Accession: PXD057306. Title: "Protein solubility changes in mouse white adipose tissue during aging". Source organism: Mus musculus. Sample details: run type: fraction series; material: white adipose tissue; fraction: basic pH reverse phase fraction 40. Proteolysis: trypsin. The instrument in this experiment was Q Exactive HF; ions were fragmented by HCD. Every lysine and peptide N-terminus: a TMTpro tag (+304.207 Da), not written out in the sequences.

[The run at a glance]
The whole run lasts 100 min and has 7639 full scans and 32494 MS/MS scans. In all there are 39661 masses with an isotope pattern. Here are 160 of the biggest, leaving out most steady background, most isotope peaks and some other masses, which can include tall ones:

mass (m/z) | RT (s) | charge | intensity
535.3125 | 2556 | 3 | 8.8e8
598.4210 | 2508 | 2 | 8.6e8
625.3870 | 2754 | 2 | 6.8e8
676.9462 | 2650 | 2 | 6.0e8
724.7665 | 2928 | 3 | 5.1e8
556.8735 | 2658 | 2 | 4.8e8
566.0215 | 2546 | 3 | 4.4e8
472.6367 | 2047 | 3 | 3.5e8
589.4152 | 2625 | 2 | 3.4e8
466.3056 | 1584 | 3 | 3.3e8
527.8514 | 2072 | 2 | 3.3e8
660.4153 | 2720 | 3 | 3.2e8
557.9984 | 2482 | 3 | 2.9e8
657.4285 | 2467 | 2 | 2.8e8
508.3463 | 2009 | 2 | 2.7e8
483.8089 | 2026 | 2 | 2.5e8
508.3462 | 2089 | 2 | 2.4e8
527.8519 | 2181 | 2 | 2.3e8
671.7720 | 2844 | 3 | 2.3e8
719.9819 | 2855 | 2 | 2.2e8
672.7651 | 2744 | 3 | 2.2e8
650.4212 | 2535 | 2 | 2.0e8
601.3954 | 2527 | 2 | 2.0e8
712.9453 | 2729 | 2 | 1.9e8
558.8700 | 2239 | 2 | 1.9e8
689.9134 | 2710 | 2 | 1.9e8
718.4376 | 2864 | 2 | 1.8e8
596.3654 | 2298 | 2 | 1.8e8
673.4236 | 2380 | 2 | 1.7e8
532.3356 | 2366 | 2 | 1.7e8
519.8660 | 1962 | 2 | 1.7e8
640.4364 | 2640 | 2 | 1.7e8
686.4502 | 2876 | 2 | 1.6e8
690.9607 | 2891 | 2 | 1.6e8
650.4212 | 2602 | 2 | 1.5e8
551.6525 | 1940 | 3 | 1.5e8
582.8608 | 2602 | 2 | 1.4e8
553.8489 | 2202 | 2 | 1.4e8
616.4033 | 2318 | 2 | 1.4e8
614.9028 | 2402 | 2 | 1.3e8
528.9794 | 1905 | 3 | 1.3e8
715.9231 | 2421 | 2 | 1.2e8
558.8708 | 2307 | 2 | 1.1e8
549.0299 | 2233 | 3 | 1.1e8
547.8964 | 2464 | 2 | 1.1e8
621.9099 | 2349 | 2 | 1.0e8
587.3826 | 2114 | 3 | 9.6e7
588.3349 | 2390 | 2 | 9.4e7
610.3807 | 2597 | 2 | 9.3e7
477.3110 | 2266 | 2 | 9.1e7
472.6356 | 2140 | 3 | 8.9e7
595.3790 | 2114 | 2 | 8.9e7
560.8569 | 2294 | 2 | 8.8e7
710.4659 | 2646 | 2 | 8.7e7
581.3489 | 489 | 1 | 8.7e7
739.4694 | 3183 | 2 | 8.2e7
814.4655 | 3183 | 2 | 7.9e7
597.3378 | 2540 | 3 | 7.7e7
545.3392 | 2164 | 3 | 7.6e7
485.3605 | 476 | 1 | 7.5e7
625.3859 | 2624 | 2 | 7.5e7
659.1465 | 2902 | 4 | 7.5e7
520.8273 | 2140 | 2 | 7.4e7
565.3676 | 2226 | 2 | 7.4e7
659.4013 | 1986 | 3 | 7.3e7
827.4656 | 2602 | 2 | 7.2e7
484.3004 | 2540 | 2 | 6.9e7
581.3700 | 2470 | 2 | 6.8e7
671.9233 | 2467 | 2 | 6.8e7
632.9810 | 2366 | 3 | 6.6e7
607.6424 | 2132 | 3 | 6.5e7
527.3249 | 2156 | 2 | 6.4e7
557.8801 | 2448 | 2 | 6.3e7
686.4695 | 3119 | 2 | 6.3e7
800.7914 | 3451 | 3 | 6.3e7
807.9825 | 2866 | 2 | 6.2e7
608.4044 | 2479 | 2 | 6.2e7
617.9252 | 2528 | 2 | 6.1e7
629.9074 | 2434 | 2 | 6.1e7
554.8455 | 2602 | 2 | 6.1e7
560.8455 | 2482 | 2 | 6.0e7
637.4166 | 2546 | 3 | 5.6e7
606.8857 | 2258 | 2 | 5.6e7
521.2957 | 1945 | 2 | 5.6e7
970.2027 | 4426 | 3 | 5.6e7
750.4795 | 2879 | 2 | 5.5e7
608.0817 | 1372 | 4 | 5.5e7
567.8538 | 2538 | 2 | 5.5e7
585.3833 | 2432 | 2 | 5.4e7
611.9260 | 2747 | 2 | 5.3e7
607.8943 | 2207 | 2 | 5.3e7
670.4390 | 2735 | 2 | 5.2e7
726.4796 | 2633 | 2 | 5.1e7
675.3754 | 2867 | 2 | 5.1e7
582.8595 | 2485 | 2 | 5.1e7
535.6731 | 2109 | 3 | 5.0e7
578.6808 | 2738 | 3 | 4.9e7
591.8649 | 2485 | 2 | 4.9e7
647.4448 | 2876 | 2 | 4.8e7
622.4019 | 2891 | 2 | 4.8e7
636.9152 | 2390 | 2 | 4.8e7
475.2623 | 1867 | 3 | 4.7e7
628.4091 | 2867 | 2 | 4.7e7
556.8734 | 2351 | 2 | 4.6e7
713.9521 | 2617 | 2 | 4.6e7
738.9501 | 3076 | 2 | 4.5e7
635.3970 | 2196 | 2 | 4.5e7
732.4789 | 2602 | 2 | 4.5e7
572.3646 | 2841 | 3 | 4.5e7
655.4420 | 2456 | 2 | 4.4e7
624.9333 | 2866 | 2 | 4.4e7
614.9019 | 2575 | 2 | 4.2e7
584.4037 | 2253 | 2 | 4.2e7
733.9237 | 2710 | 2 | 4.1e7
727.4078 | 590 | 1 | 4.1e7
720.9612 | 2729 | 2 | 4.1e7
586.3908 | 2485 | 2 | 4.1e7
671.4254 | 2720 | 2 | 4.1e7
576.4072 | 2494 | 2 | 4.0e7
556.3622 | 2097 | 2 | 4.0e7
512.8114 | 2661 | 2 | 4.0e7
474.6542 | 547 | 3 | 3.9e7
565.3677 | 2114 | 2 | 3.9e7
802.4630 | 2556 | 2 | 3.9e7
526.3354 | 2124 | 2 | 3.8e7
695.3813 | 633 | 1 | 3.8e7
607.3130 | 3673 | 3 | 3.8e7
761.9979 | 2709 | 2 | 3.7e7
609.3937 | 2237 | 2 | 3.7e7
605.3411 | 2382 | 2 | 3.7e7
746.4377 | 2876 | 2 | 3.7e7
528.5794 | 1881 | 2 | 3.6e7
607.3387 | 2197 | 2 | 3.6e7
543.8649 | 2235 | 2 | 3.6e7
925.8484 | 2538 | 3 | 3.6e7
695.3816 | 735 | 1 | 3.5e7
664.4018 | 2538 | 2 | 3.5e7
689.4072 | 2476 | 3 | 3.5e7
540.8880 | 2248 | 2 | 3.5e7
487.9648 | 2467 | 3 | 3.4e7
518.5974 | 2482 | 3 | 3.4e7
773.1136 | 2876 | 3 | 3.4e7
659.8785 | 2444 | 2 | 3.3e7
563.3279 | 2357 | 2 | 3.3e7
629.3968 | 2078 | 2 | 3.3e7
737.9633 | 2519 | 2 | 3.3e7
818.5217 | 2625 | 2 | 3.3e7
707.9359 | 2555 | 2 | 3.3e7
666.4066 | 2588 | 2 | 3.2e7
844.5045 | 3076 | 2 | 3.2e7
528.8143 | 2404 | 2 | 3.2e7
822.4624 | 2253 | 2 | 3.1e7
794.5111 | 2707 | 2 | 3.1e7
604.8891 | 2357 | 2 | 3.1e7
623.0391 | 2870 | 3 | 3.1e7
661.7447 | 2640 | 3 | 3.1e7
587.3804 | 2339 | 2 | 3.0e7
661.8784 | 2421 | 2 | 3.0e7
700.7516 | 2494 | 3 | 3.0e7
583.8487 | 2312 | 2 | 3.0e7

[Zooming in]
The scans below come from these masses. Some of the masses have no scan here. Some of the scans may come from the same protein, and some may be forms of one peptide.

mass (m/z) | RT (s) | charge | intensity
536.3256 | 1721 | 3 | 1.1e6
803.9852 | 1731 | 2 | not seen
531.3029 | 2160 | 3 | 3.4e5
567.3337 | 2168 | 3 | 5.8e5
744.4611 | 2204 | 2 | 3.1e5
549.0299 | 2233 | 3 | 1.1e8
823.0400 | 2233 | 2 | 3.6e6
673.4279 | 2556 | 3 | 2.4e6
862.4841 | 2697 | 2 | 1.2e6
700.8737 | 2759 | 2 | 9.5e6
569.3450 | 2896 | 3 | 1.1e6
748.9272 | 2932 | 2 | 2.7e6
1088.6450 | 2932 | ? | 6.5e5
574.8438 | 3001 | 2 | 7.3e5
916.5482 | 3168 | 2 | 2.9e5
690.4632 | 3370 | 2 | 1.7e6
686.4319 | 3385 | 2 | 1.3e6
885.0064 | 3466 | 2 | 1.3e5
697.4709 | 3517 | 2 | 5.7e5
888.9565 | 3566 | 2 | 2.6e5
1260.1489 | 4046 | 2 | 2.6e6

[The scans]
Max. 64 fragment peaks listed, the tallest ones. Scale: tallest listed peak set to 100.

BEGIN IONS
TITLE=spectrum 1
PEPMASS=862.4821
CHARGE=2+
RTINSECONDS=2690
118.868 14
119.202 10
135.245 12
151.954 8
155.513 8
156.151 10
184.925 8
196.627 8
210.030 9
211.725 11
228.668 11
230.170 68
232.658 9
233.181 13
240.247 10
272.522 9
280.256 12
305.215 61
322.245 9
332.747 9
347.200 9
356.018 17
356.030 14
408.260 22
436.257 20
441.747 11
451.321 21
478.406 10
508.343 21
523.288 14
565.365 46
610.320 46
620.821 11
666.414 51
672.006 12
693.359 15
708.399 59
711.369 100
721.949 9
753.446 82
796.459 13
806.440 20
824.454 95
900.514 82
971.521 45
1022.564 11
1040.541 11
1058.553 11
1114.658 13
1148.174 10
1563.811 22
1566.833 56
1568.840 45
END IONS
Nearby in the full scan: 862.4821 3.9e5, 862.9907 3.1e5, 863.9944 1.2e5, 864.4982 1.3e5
Proposed peptide: MSSTIFSTGGK, very strong
Source protein: Serine/threonine-protein kinase PAK 2 (Pak2, Q8CIN4)
Annotated peaks: whole tag at 305.215, a1 at 408.260, b1 at 436.257, y1 at 451.321, y2 at 508.343, b2 at 523.288, y3 at 565.365, b3 at 610.320, y4 at 666.414, b4-H2O at 693.359, b4 at 711.369, y5 at 753.446, a5 at 796.459, b5-H2O at 806.440, b5 at 824.454, y6 at 900.514, b6 at 971.521, b7-H2O at 1040.541, b7 at 1058.553

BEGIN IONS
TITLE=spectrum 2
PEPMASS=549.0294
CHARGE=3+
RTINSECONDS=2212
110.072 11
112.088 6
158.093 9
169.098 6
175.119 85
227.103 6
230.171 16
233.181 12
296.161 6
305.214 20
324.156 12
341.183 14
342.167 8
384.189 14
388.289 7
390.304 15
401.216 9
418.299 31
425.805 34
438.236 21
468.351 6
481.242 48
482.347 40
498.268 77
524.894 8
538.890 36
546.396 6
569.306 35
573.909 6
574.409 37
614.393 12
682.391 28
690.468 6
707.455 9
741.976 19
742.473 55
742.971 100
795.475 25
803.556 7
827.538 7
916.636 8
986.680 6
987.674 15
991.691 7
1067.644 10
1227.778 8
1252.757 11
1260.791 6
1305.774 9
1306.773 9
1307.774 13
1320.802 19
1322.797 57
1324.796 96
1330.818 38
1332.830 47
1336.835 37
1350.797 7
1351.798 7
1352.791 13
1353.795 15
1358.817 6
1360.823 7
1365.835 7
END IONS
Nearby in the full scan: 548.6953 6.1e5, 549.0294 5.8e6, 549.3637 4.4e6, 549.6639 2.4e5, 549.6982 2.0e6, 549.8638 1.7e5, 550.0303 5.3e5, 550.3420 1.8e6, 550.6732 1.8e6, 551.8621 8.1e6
Proposed peptide: IKIIAPPER, very strong
Source protein: Actin, cytoplasmic 2 (Actg1, P63260) (or a close relative)
Annotated peaks: immonium R-NH3 at 112.088, y1-NH3 at 158.093, y1 at 175.119, whole tag at 305.214, PPE internal at 324.156, y3-NH3 at 384.189, a1 at 390.304, y3 at 401.216, b1 at 418.299, b2^2 at 425.805, y4-NH3 at 481.242, b3^2 at 482.347, y4 at 498.268, b4^2 at 538.890, y5 at 569.306, b5^2 at 574.409, y8^2 at 614.393, y6 at 682.391, y7 at 795.475, y8 at 1227.778

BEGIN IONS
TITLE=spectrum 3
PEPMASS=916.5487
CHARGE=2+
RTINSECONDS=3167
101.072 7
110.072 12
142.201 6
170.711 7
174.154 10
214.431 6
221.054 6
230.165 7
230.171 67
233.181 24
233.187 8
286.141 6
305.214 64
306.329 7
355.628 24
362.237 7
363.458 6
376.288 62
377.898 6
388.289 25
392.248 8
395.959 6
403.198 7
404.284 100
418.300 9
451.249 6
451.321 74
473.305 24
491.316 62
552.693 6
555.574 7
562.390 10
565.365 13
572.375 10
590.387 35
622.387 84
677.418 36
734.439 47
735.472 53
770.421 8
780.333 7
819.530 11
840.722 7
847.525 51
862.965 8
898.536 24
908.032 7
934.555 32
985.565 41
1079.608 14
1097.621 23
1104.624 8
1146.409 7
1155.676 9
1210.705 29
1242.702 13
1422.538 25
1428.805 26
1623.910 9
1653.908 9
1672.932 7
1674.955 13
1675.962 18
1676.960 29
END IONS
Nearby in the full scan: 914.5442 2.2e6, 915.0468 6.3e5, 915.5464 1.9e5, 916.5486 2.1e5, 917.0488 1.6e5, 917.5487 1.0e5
Proposed peptide: VSVSGISYLGNK, very strong
Source protein: Protein-glucosylgalactosylhydroxylysine glucosidase (Pgghg, Q8BP56)
Annotated peaks: whole tag at 305.214, a1 at 376.288, b1 at 404.284, y1 at 451.321, b2-H2O at 473.305, b2 at 491.316, a3 at 562.390, y2 at 565.365, b3-H2O at 572.375, b3 at 590.387, y3 at 622.387, b4 at 677.418, b5 at 734.439, y4 at 735.472, a6 at 819.530, b6 at 847.525, y5 at 898.536, p-NH3^2 at 908.032, b7 at 934.555, y6 at 985.565, b8-H2O at 1079.608, b8 at 1097.621, y8 at 1155.676, b9 at 1210.705, y9 at 1242.702, y11 at 1428.805

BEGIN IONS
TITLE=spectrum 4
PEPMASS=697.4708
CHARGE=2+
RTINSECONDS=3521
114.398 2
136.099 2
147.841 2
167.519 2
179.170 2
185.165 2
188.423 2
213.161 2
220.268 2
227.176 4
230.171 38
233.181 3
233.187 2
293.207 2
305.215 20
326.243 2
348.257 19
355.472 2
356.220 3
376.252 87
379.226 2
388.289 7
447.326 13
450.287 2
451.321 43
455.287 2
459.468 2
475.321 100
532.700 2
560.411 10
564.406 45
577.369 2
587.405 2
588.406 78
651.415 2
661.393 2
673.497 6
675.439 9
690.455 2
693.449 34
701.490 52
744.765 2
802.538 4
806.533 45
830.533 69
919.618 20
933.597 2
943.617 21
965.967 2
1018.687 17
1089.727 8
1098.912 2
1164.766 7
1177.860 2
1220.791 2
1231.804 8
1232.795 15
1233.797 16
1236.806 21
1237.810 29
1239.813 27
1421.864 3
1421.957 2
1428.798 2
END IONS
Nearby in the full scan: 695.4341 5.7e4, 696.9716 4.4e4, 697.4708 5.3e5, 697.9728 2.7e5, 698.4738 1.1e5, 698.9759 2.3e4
Proposed peptide: AVILELK, very strong
Source protein: Thimet oligopeptidase (Thop1, Q8C1A5)
Annotated peaks: VI-CO internal at 185.165, VI internal at 213.161, IL internal at 227.176, whole tag at 305.215, VIL internal at 326.243, a1 at 348.257, ILE internal at 356.220, b1 at 376.252, a2 at 447.326, y1 at 451.321, VILE internal at 455.287, b2 at 475.321, a3 at 560.411, y2 at 564.406, b3 at 588.406, a4 at 673.497, y3-H2O at 675.439, y3 at 693.449, b4 at 701.490, a5 at 802.538, y4 at 806.533, b5 at 830.533, y5 at 919.618, b6 at 943.617, y6 at 1018.687

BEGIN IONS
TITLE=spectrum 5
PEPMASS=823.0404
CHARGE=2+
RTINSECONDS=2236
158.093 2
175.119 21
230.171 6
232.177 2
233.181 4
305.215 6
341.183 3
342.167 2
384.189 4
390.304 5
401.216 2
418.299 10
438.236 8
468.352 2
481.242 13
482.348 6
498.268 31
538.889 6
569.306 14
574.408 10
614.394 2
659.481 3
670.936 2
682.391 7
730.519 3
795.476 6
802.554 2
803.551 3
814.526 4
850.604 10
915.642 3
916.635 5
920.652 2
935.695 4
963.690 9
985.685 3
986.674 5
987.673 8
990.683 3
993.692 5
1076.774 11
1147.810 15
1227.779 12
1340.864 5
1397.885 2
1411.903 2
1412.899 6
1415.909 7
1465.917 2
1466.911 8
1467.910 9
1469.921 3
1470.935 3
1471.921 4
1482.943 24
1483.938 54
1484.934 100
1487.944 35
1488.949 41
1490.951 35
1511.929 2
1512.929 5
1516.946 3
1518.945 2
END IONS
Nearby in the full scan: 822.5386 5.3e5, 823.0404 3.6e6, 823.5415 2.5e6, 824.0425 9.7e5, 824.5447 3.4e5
The same neutral mass as scan 2, at another charge and at about the same time. Shared peaks include scan 2's y1, y3, y4, y5, y6, y7, y8 and y8^2.
Proposed peptide: IKIIAPPER, very strong
Source protein: Actin, cytoplasmic 2 (Actg1, P63260) (or a close relative)
Annotated peaks: y1-NH3 at 158.093, y1 at 175.119, whole tag at 305.215, y3-NH3 at 384.189, a1 at 390.304, y3 at 401.216, b1 at 418.299, y4-NH3 at 481.242, y4 at 498.268, b4^2 at 538.889, y5 at 569.306, b5^2 at 574.408, y8^2 at 614.394, KII internal at 659.481, y6 at 682.391, KIIA internal at 730.519, y7 at 795.476, p-NH3^2 at 814.526, b2 at 850.604, a3 at 935.695, b3 at 963.690, b4 at 1076.774, b5 at 1147.810, y8 at 1227.779

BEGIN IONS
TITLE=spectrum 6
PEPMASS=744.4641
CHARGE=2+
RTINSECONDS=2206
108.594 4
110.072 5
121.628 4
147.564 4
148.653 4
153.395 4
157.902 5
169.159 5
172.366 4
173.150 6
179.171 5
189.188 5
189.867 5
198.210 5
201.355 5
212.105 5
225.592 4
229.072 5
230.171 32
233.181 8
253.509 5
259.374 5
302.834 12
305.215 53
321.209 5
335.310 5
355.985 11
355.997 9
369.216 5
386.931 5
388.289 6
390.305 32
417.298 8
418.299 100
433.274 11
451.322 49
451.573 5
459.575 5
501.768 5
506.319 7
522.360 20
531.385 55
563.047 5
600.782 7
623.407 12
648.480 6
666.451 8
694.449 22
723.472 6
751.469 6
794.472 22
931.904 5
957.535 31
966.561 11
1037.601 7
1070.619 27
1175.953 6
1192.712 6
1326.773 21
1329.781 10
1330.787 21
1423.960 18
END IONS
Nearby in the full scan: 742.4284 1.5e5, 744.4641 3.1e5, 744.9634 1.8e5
Proposed peptide: LLYGNTAK, very strong
Source protein: Large ribosomal subunit protein mL37 (Mrpl37, Q921S7)
Annotated peaks: whole tag at 305.215, a1 at 390.305, b1 at 418.299, y1 at 451.322, y2 at 522.360, b2 at 531.385, y3 at 623.407, a3 at 666.451, b3 at 694.449, a4 at 723.472, b4 at 751.469, y5 at 794.472, y6 at 957.535, b6 at 966.561, b7 at 1037.601, y7 at 1070.619

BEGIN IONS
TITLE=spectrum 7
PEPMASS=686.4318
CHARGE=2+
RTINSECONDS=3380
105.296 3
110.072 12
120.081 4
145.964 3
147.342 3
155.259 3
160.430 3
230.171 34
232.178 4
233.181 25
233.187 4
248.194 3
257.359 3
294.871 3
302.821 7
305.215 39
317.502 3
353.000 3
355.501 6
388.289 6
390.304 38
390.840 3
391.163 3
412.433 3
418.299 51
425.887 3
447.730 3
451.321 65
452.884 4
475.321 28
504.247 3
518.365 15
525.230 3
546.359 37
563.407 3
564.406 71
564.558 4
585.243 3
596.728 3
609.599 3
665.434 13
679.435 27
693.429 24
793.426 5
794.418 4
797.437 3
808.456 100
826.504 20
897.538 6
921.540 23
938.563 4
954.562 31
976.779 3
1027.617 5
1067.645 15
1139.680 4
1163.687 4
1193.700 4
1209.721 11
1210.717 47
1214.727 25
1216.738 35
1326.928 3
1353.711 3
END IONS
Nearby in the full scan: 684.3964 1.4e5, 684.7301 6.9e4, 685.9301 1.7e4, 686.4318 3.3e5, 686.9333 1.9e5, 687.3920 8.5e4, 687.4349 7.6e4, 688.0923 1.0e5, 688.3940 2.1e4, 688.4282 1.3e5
Proposed peptide: LGAFDLK, strong
Source protein: Delta(14)-sterol reductase LBR (Lbr, Q3U9G9) (or a close relative)
Annotated peaks: immonium F at 120.081, whole tag at 305.215, a1 at 390.304, GAFD internal at 391.163, b1 at 418.299, y1 at 451.321, b2 at 475.321, a3 at 518.365, b3 at 546.359, y2 at 564.406, a4 at 665.434, y3 at 679.435, b4 at 693.429, b5 at 808.456, y4 at 826.504, y5 at 897.538, b6 at 921.540, y6 at 954.562

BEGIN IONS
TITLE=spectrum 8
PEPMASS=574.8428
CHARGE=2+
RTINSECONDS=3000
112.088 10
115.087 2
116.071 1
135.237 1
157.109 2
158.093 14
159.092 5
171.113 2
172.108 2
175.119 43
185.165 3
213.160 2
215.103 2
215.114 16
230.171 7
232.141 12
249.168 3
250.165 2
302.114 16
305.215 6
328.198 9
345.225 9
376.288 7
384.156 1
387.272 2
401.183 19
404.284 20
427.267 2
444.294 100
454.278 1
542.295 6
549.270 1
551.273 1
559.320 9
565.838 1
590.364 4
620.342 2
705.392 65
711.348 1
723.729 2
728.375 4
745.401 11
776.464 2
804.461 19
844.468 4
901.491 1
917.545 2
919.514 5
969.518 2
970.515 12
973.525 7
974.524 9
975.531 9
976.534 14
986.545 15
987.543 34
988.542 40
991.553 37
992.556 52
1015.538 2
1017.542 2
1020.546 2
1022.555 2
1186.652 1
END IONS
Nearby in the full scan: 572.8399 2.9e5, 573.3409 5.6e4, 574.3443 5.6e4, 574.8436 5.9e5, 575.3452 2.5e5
Proposed peptide: VWDVIGR, very strong
Source protein: Copper chaperone for superoxide dismutase (Ccs, Q9WU84)
Annotated peaks: immonium R-NH3 at 112.088, y1-H2O at 157.109, y1-NH3 at 158.093, immonium W at 159.092, IG internal at 171.113, y1 at 175.119, VI-CO internal at 185.165, VI internal at 213.160, DV internal at 215.103, y2-NH3 at 215.114, y2 at 232.141, WD internal at 302.114, whole tag at 305.215, y3-NH3 at 328.198, y3 at 345.225, a1 at 376.288, WDV internal at 401.183, b1 at 404.284, y4-NH3 at 427.267, y4 at 444.294, y5-NH3 at 542.295, y5 at 559.320, p-H2O^2 at 565.838, b2 at 590.364, b3 at 705.392, y6-NH3 at 728.375, y6 at 745.401, a4 at 776.464, b4 at 804.461, b5 at 917.545

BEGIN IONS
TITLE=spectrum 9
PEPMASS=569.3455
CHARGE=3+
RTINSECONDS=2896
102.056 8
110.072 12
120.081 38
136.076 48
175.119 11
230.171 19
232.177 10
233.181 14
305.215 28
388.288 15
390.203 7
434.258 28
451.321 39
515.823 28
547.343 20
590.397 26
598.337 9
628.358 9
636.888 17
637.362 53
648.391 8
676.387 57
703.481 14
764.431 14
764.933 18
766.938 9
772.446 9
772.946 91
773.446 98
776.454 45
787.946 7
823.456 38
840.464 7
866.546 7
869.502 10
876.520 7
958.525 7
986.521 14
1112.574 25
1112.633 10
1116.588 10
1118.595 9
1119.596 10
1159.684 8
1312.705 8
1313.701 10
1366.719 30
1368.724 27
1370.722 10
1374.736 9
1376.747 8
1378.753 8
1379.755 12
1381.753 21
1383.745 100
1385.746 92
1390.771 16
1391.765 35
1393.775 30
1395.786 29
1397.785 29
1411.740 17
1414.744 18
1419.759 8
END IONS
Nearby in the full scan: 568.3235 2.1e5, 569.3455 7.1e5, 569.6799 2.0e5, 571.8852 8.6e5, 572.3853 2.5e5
Proposed peptide: ELEFYLRK, very strong
Source protein: Small ribosomal subunit protein eS8 (Rps8, P62242)
Annotated peaks: immonium E at 102.056, immonium F at 120.081, immonium Y at 136.076, whole tag at 305.215, LEF internal at 390.203, b1 at 434.258, y1 at 451.321, y5^2 at 515.823, b2 at 547.343, y2-NH3 at 590.397, b7^2 at 628.358, y7^2 at 636.888, a3 at 648.391, b3 at 676.387, y3-NH3 at 703.481, b4 at 823.456, y4-NH3 at 866.546, a5 at 958.525, b5 at 986.521, y6 at 1159.684

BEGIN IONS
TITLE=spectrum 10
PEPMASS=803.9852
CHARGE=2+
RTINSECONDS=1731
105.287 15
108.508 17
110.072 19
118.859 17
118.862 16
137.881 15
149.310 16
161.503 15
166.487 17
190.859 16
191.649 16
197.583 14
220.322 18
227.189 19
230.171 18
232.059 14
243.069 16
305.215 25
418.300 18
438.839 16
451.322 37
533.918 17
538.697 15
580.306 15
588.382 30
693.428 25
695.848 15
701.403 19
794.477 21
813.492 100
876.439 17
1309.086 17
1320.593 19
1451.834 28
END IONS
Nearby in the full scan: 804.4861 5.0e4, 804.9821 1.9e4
Proposed peptide: LQFTPQHK, strong
Source protein: Fermitin family homolog 2 (Fermt2, Q8CIB5)
Annotated peaks: immonium H at 110.072, whole tag at 305.215, b1 at 418.300, y1 at 451.322, y2 at 588.382, b3 at 693.428, b4 at 794.477, y4 at 813.492

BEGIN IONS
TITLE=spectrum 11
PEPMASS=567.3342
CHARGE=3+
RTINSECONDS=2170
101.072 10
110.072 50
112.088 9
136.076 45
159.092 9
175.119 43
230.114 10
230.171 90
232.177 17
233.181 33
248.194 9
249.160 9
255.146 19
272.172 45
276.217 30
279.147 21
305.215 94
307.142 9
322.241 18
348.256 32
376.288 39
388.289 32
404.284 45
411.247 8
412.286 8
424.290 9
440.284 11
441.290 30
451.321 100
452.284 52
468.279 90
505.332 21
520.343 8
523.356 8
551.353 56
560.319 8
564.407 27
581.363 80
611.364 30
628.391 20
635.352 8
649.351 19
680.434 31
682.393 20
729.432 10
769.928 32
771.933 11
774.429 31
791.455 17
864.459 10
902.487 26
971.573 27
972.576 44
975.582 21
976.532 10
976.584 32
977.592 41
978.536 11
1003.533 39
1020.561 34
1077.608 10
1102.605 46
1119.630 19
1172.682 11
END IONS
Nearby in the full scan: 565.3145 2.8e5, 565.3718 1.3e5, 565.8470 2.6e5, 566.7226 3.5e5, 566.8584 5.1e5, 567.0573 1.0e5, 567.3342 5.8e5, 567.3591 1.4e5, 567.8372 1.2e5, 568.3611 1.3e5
Proposed peptide: YIVTQYSLRPR, very strong
Source protein: Delta(14)-sterol reductase LBR (Lbr, Q3U9G9)
Annotated peaks: immonium Q at 101.072, immonium R-NH3 at 112.088, immonium Y at 136.076, y1 at 175.119, y2-NH3 at 255.146, y2 at 272.172, whole tag at 305.215, y3-NH3 at 411.247, a1 at 440.284, b1 at 468.279, y9^2 at 560.319, b2 at 581.363, y5-NH3 at 611.364, y5 at 628.391, b3 at 680.434, y6-NH3 at 774.429, y6 at 791.455, y7-NH3 at 902.487, y8-NH3 at 1003.533, y8 at 1020.561, y9-NH3 at 1102.605, y9 at 1119.630

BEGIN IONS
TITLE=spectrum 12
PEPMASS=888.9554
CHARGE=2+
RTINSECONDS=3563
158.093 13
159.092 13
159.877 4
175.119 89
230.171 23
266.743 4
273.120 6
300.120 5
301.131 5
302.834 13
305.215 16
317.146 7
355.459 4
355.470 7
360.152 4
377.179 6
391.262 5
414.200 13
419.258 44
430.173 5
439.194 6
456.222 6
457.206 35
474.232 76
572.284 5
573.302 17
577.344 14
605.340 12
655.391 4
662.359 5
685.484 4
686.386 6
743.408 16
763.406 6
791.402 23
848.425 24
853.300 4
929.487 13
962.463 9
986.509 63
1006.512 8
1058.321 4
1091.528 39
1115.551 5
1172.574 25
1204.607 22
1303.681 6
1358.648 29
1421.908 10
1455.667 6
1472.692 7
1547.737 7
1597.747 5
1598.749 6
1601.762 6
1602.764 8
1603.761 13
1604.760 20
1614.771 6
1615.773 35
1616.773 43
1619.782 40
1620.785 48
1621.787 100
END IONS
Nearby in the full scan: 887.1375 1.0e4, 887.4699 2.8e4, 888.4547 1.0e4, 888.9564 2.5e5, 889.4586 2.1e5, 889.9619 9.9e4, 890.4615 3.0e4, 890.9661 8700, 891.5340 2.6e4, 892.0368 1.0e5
Proposed peptide: NWGEGWGLVPSDR, very strong
Source protein: Pancreatic alpha-amylase 2a5 (Amy2a5, P00688)
Annotated peaks: y1-NH3 at 158.093, immonium W at 159.092, y1 at 175.119, y2-NH3 at 273.120, PSD internal at 300.120, GWG internal at 301.131, whole tag at 305.215, y3-NH3 at 360.152, y3 at 377.179, a1 at 391.262, b1 at 419.258, WGEG internal at 430.173, y4-H2O at 456.222, y4-NH3 at 457.206, y4 at 474.232, y5 at 573.302, a2 at 577.344, b2 at 605.340, b3 at 662.359, y6 at 686.386, y7 at 743.408, a4 at 763.406, b4 at 791.402, b5 at 848.425, y8 at 929.487, y9 at 986.509, b7 at 1091.528, y10 at 1115.551, y11 at 1172.574, b8 at 1204.607, b9 at 1303.681, y12 at 1358.648

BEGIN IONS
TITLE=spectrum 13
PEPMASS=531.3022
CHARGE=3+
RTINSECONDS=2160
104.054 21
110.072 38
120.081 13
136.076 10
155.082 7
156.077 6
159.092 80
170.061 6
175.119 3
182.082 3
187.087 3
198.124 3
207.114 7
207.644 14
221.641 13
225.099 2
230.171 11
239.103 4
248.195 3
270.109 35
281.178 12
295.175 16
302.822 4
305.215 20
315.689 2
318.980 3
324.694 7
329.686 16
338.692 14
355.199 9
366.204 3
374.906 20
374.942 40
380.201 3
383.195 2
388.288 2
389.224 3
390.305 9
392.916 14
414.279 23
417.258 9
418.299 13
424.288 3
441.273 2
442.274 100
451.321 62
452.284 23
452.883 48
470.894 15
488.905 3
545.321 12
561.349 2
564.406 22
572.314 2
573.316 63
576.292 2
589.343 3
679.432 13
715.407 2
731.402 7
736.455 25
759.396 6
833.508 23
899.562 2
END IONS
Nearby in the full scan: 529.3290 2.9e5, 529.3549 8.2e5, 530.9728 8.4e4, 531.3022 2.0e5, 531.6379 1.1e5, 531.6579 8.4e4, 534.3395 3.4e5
Proposed peptide: HMWPGDIK, very strong
Source protein: Pancreatic alpha-amylase 2a5 (Amy2a5, P00688) (or a close relative)
Annotated peaks: immonium M at 104.054, immonium H at 110.072, PG internal at 155.082, immonium W at 159.092, b1^2 at 221.641, PGD internal at 270.109, whole tag at 305.215, b3^2 at 380.201, PGDI internal at 383.195, a1 at 414.279, y5^2 at 417.258, b1 at 442.274, y1 at 451.321, a2 at 545.321, y2 at 564.406, b2 at 573.316, y3 at 679.432, a3 at 731.402, y4 at 736.455, b3 at 759.396, y5 at 833.508

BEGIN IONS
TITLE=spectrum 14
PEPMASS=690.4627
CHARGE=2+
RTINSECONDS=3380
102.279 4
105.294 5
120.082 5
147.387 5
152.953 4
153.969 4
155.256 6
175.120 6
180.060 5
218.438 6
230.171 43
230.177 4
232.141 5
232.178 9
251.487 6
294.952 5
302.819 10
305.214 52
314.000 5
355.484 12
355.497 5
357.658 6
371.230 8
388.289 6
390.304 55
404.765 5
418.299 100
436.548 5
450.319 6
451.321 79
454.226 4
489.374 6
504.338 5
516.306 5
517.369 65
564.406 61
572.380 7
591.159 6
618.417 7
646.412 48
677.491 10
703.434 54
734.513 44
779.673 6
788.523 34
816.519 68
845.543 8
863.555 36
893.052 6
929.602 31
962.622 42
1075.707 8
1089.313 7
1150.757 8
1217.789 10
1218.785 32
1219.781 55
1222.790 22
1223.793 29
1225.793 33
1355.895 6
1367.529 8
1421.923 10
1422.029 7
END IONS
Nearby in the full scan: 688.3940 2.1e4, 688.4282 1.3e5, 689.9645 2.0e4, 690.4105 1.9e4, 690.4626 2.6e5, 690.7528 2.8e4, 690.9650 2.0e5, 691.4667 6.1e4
Proposed peptide: IVEGILK, very strong
Source protein: Elongin-B (Elob, P62869)
Annotated peaks: whole tag at 305.214, a1 at 390.304, b1 at 418.299, y1 at 451.321, a2 at 489.374, b2 at 517.369, y2 at 564.406, a3 at 618.417, b3 at 646.412, y3 at 677.491, b4 at 703.434, y4 at 734.513, a5 at 788.523, b5 at 816.519, y5-H2O at 845.543, y5 at 863.555, b6 at 929.602, y6 at 962.622

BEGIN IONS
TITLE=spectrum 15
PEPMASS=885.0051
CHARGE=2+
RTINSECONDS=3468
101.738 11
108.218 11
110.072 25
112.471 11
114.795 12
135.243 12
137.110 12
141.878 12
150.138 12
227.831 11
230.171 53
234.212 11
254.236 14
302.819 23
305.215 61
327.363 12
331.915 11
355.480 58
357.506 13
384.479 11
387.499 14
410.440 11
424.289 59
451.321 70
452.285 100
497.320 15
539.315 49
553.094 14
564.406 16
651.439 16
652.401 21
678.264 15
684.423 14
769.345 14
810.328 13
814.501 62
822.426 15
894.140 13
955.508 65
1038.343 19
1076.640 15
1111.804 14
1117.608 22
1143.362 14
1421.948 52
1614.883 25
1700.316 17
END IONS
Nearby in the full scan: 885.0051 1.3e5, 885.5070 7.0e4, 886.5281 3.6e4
Proposed peptide: FSISTDYSLK, very strong
Source protein: Serine protease inhibitor A3C (Serpina3c, P29621)
Annotated peaks: whole tag at 305.215, a1 at 424.289, y1 at 451.321, b1 at 452.285, b2 at 539.315, y2 at 564.406, y3 at 651.439, b3 at 652.401, y4 at 814.501, b6 at 955.508, y7 at 1117.608

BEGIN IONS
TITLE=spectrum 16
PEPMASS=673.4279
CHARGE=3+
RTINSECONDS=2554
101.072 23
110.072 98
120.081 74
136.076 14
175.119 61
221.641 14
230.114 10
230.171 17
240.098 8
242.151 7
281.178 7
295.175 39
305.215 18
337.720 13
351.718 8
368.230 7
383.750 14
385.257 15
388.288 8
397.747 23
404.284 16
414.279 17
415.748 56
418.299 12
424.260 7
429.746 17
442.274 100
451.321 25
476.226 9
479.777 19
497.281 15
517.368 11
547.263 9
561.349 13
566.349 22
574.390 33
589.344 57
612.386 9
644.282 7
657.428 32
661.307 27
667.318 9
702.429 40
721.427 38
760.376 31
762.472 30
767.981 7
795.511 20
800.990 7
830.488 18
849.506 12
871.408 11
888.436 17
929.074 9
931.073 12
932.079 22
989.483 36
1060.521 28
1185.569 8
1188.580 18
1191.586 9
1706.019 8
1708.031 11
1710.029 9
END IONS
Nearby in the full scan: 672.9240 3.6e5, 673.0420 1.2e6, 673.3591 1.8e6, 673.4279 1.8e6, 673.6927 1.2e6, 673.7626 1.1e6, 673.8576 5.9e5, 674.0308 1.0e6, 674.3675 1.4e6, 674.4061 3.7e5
Proposed peptide: LTTGNKPITVPLR, strong
Source protein: Protein-glucosylgalactosylhydroxylysine glucosidase (Pgghg, Q8BP56)
Annotated peaks: y1 at 175.119, whole tag at 305.215, y3-NH3 at 368.230, y3 at 385.257, b1 at 418.299, b6^2 at 612.386, b9^2 at 767.981, y7 at 795.511, y12^2 at 800.990

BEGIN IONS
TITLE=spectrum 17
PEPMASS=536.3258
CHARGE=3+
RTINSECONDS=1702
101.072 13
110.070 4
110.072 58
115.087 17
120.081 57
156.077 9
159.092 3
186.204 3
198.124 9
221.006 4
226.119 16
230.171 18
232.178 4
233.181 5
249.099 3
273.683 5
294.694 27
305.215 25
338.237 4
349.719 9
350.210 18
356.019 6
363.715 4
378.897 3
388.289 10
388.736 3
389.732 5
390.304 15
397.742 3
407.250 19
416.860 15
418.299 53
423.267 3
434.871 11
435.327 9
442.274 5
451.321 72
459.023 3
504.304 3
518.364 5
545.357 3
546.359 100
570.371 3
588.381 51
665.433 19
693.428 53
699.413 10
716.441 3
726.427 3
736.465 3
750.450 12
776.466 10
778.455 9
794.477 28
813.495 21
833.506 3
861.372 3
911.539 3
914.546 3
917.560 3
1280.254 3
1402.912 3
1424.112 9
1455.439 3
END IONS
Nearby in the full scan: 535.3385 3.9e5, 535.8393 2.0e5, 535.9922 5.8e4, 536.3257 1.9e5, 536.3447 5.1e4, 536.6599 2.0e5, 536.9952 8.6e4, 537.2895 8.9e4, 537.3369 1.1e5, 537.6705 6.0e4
The same neutral mass as scan 10, at another charge and at about the same time. Recurring here: that scan's b1, b3, b4, y1, y2 and y4.
Proposed peptide: LQFTPQHK, very strong
Source protein: Fermitin family homolog 2 (Fermt2, Q8CIB5)
Annotated peaks: immonium Q at 101.072, immonium H at 110.072, immonium F at 120.081, PQ-CO internal at 198.124, PQ internal at 226.119, y2^2 at 294.694, whole tag at 305.215, y3-NH3^2 at 350.210, a1 at 390.304, y4^2 at 407.250, b1 at 418.299, y1 at 451.321, a2 at 518.364, b2 at 546.359, y2-H2O at 570.371, y2 at 588.381, a3 at 665.433, b3 at 693.428, y3-NH3 at 699.413, y3 at 716.441, b4-H2O at 776.466, b4 at 794.477, y4 at 813.495, y5 at 914.546

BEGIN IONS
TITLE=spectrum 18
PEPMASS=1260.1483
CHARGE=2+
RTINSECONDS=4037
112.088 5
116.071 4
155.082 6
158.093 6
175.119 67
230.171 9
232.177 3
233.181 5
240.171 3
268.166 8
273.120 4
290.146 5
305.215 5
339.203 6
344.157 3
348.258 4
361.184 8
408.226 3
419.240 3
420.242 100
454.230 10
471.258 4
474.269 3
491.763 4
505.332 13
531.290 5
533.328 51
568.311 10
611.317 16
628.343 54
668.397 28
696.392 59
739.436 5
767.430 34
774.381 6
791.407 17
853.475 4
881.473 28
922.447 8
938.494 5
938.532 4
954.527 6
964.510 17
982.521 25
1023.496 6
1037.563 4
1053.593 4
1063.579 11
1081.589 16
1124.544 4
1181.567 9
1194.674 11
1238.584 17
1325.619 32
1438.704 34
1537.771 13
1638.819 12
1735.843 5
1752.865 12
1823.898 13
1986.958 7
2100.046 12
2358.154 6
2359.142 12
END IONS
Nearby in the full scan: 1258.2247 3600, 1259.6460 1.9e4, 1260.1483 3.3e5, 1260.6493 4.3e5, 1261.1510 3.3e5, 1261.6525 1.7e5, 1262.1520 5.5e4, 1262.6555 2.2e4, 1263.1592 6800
Proposed peptide: DLYANTVLSGGTTMYPGIADR, weak; DLYANTVLSGGTTMYPGLADR, weak
The I/L forms fit the peaks equally well.
Source protein: Actin, cytoplasmic 2 (Actg1, P63260) (or a close relative)
Annotated peaks, assuming the first: immonium R-NH3 at 112.088, PG internal at 155.082, y1-NH3 at 158.093, y1 at 175.119, PGI internal at 268.166, y2-NH3 at 273.120, y2 at 290.146, whole tag at 305.215, PGIA internal at 339.203, y3-NH3 at 344.157, y3 at 361.184, b1 at 420.242, PGIAD internal at 454.230, y4 at 474.269, a2 at 505.332, y5 at 531.290, b2 at 533.328, y6-NH3 at 611.317, y6 at 628.343, a3 at 668.397, b3 at 696.392, a4 at 739.436, b4 at 767.430, y7-NH3 at 774.381, y7 at 791.407, a5 at 853.475, b5 at 881.473, y8 at 922.447, a6 at 954.527, b6-H2O at 964.510, b6 at 982.521, y9 at 1023.496, a7 at 1053.593, b7-H2O at 1063.579, b7 at 1081.589, y10 at 1124.544, y11 at 1181.567, b8 at 1194.674, y12 at 1238.584, y13 at 1325.619, y14 at 1438.704, y15 at 1537.771, y16 at 1638.819, y17-NH3 at 1735.843, y17 at 1752.865, y18 at 1823.898, y19 at 1986.958, y20 at 2100.046

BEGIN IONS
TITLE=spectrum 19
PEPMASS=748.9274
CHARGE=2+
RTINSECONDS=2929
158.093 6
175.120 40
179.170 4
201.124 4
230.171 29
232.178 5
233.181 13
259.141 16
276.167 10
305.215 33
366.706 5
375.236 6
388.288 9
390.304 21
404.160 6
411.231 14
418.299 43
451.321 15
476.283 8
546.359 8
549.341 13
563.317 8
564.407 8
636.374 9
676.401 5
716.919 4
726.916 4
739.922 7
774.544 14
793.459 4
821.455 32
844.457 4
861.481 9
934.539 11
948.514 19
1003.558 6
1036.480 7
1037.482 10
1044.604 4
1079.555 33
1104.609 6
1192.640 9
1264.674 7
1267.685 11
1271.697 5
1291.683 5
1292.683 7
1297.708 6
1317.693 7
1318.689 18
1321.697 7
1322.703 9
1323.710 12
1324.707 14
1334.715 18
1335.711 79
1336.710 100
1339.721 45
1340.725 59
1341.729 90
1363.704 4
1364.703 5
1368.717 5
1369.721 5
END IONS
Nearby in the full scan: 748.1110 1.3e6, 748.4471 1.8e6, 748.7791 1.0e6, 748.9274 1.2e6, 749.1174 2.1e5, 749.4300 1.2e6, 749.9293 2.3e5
Proposed peptide: LMSNALSTVTR, very strong
Source protein: Mitochondrial carrier homolog 1 (Mtch1, Q791T5)
Annotated peaks: y1-NH3 at 158.093, y1 at 175.120, y2-NH3 at 259.141, y2 at 276.167, whole tag at 305.215, y3 at 375.236, a1 at 390.304, MSNA internal at 404.160, b1 at 418.299, y4 at 476.283, b2 at 549.341, y5 at 563.317, b3 at 636.374, y6 at 676.401, p-H2O^2 at 739.922, a5 at 793.459, b5 at 821.455, y8-NH3 at 844.457, y8 at 861.481, b6 at 934.539, y9 at 948.514, b7-H2O at 1003.558, y10 at 1079.555, b8-H2O at 1104.609

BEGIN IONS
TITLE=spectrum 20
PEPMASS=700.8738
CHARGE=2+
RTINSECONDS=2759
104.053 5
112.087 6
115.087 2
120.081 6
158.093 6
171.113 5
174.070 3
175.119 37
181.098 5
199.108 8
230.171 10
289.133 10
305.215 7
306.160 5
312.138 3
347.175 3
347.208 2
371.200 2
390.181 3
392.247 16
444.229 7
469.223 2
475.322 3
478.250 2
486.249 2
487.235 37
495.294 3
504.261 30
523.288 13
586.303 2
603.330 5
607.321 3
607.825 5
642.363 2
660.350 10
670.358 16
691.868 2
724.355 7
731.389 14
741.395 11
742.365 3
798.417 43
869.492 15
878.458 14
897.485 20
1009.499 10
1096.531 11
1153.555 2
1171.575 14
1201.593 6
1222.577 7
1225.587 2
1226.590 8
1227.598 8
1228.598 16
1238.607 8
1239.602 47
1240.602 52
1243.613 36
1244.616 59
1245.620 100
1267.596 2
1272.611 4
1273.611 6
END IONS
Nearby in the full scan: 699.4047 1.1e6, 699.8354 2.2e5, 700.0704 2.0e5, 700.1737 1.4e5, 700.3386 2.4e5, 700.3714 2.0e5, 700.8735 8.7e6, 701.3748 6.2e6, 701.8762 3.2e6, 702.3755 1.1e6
Proposed peptide: SMFAGVPTMR, very strong
Source protein: Surfeit locus protein 4 (Surf4, Q64310)
Annotated peaks: immonium M at 104.053, immonium R-NH3 at 112.087, immonium F at 120.081, y1-NH3 at 158.093, y1 at 175.119, y2-NH3 at 289.133, whole tag at 305.215, y2 at 306.160, y3-NH3 at 390.181, b1 at 392.247, y4-H2O at 486.249, y4-NH3 at 487.235, a2 at 495.294, y4 at 504.261, b2 at 523.288, y5-NH3 at 586.303, y5 at 603.330, a3 at 642.363, y6 at 660.350, b3 at 670.358, p-H2O^2 at 691.868, y7 at 731.389, b4 at 741.395, b5 at 798.417, a6 at 869.492, y8 at 878.458, b6 at 897.485, y9 at 1009.499

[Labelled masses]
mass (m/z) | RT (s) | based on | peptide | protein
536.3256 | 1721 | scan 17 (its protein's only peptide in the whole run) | LQFTPQHK | Fermt2 (rests on one peptide)
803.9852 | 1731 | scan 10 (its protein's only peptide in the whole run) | LQFTPQHK | Fermt2 (rests on one peptide)
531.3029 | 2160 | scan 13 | HMWPGDIK | Amy2a5 (or a close relative)
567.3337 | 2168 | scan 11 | YIVTQYSLRPR | Lbr
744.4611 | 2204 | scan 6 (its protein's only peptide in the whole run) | LLYGNTAK | Mrpl37 (rests on one peptide)
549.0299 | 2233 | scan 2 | IKIIAPPER | Actg1 (or a close relative)
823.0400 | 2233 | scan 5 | IKIIAPPER | Actg1 (or a close relative)
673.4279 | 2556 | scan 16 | LTTGNKPITVPLR | Pgghg
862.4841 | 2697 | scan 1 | MSSTIFSTGGK | Pak2
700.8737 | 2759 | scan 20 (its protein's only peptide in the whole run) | SMFAGVPTMR | Surf4 (rests on one peptide)
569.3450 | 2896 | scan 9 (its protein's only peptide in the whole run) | ELEFYLRK | Rps8 (rests on one peptide)
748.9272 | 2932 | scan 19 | LMSNALSTVTR | Mtch1
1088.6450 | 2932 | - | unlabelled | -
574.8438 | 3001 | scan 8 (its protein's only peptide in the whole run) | VWDVIGR | Ccs (rests on one peptide)
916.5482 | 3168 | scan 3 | VSVSGISYLGNK | Pgghg
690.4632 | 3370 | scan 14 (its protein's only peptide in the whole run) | IVEGILK | Elob (rests on one peptide)
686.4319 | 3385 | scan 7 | LGAFDLK | Lbr (or a close relative)
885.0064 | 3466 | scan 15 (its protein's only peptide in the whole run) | FSISTDYSLK | Serpina3c (rests on one peptide)
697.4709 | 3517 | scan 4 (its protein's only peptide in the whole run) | AVILELK | Thop1 (rests on one peptide)
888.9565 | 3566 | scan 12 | NWGEGWGLVPSDR | Amy2a5
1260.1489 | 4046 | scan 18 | DLYANTVLSGGTTMYPGIADR (I or L uncertain) | Actg1 (or a close relative)

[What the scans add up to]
- Scans 2, 5 and 18: 2 peptides of Actin, cytoplasmic 2 (Actg1, P63260). These scans cover residues 292-312 and 327-335 of its 375 residues. Each could also come from a close relative.
- Scans 3 and 16: 2 peptides of Protein-glucosylgalactosylhydroxylysine glucosidase (Pgghg, Q8BP56). These scans cover residues 122-134 and 621-632 of its 690 residues.
- Scans 7 and 11: 2 peptides of Delta(14)-sterol reductase LBR (Lbr, Q3U9G9). These scans cover residues 171-181 and 389-395 of its 626 residues. 1 of the peptides could also come from a close relative.
- Scans 12 and 13: 2 peptides of Pancreatic alpha-amylase 2a5 (Amy2a5, P00688). These scans cover residues 213-220 and 291-303 of its 508 residues. 1 of the peptides could also come from a close relative.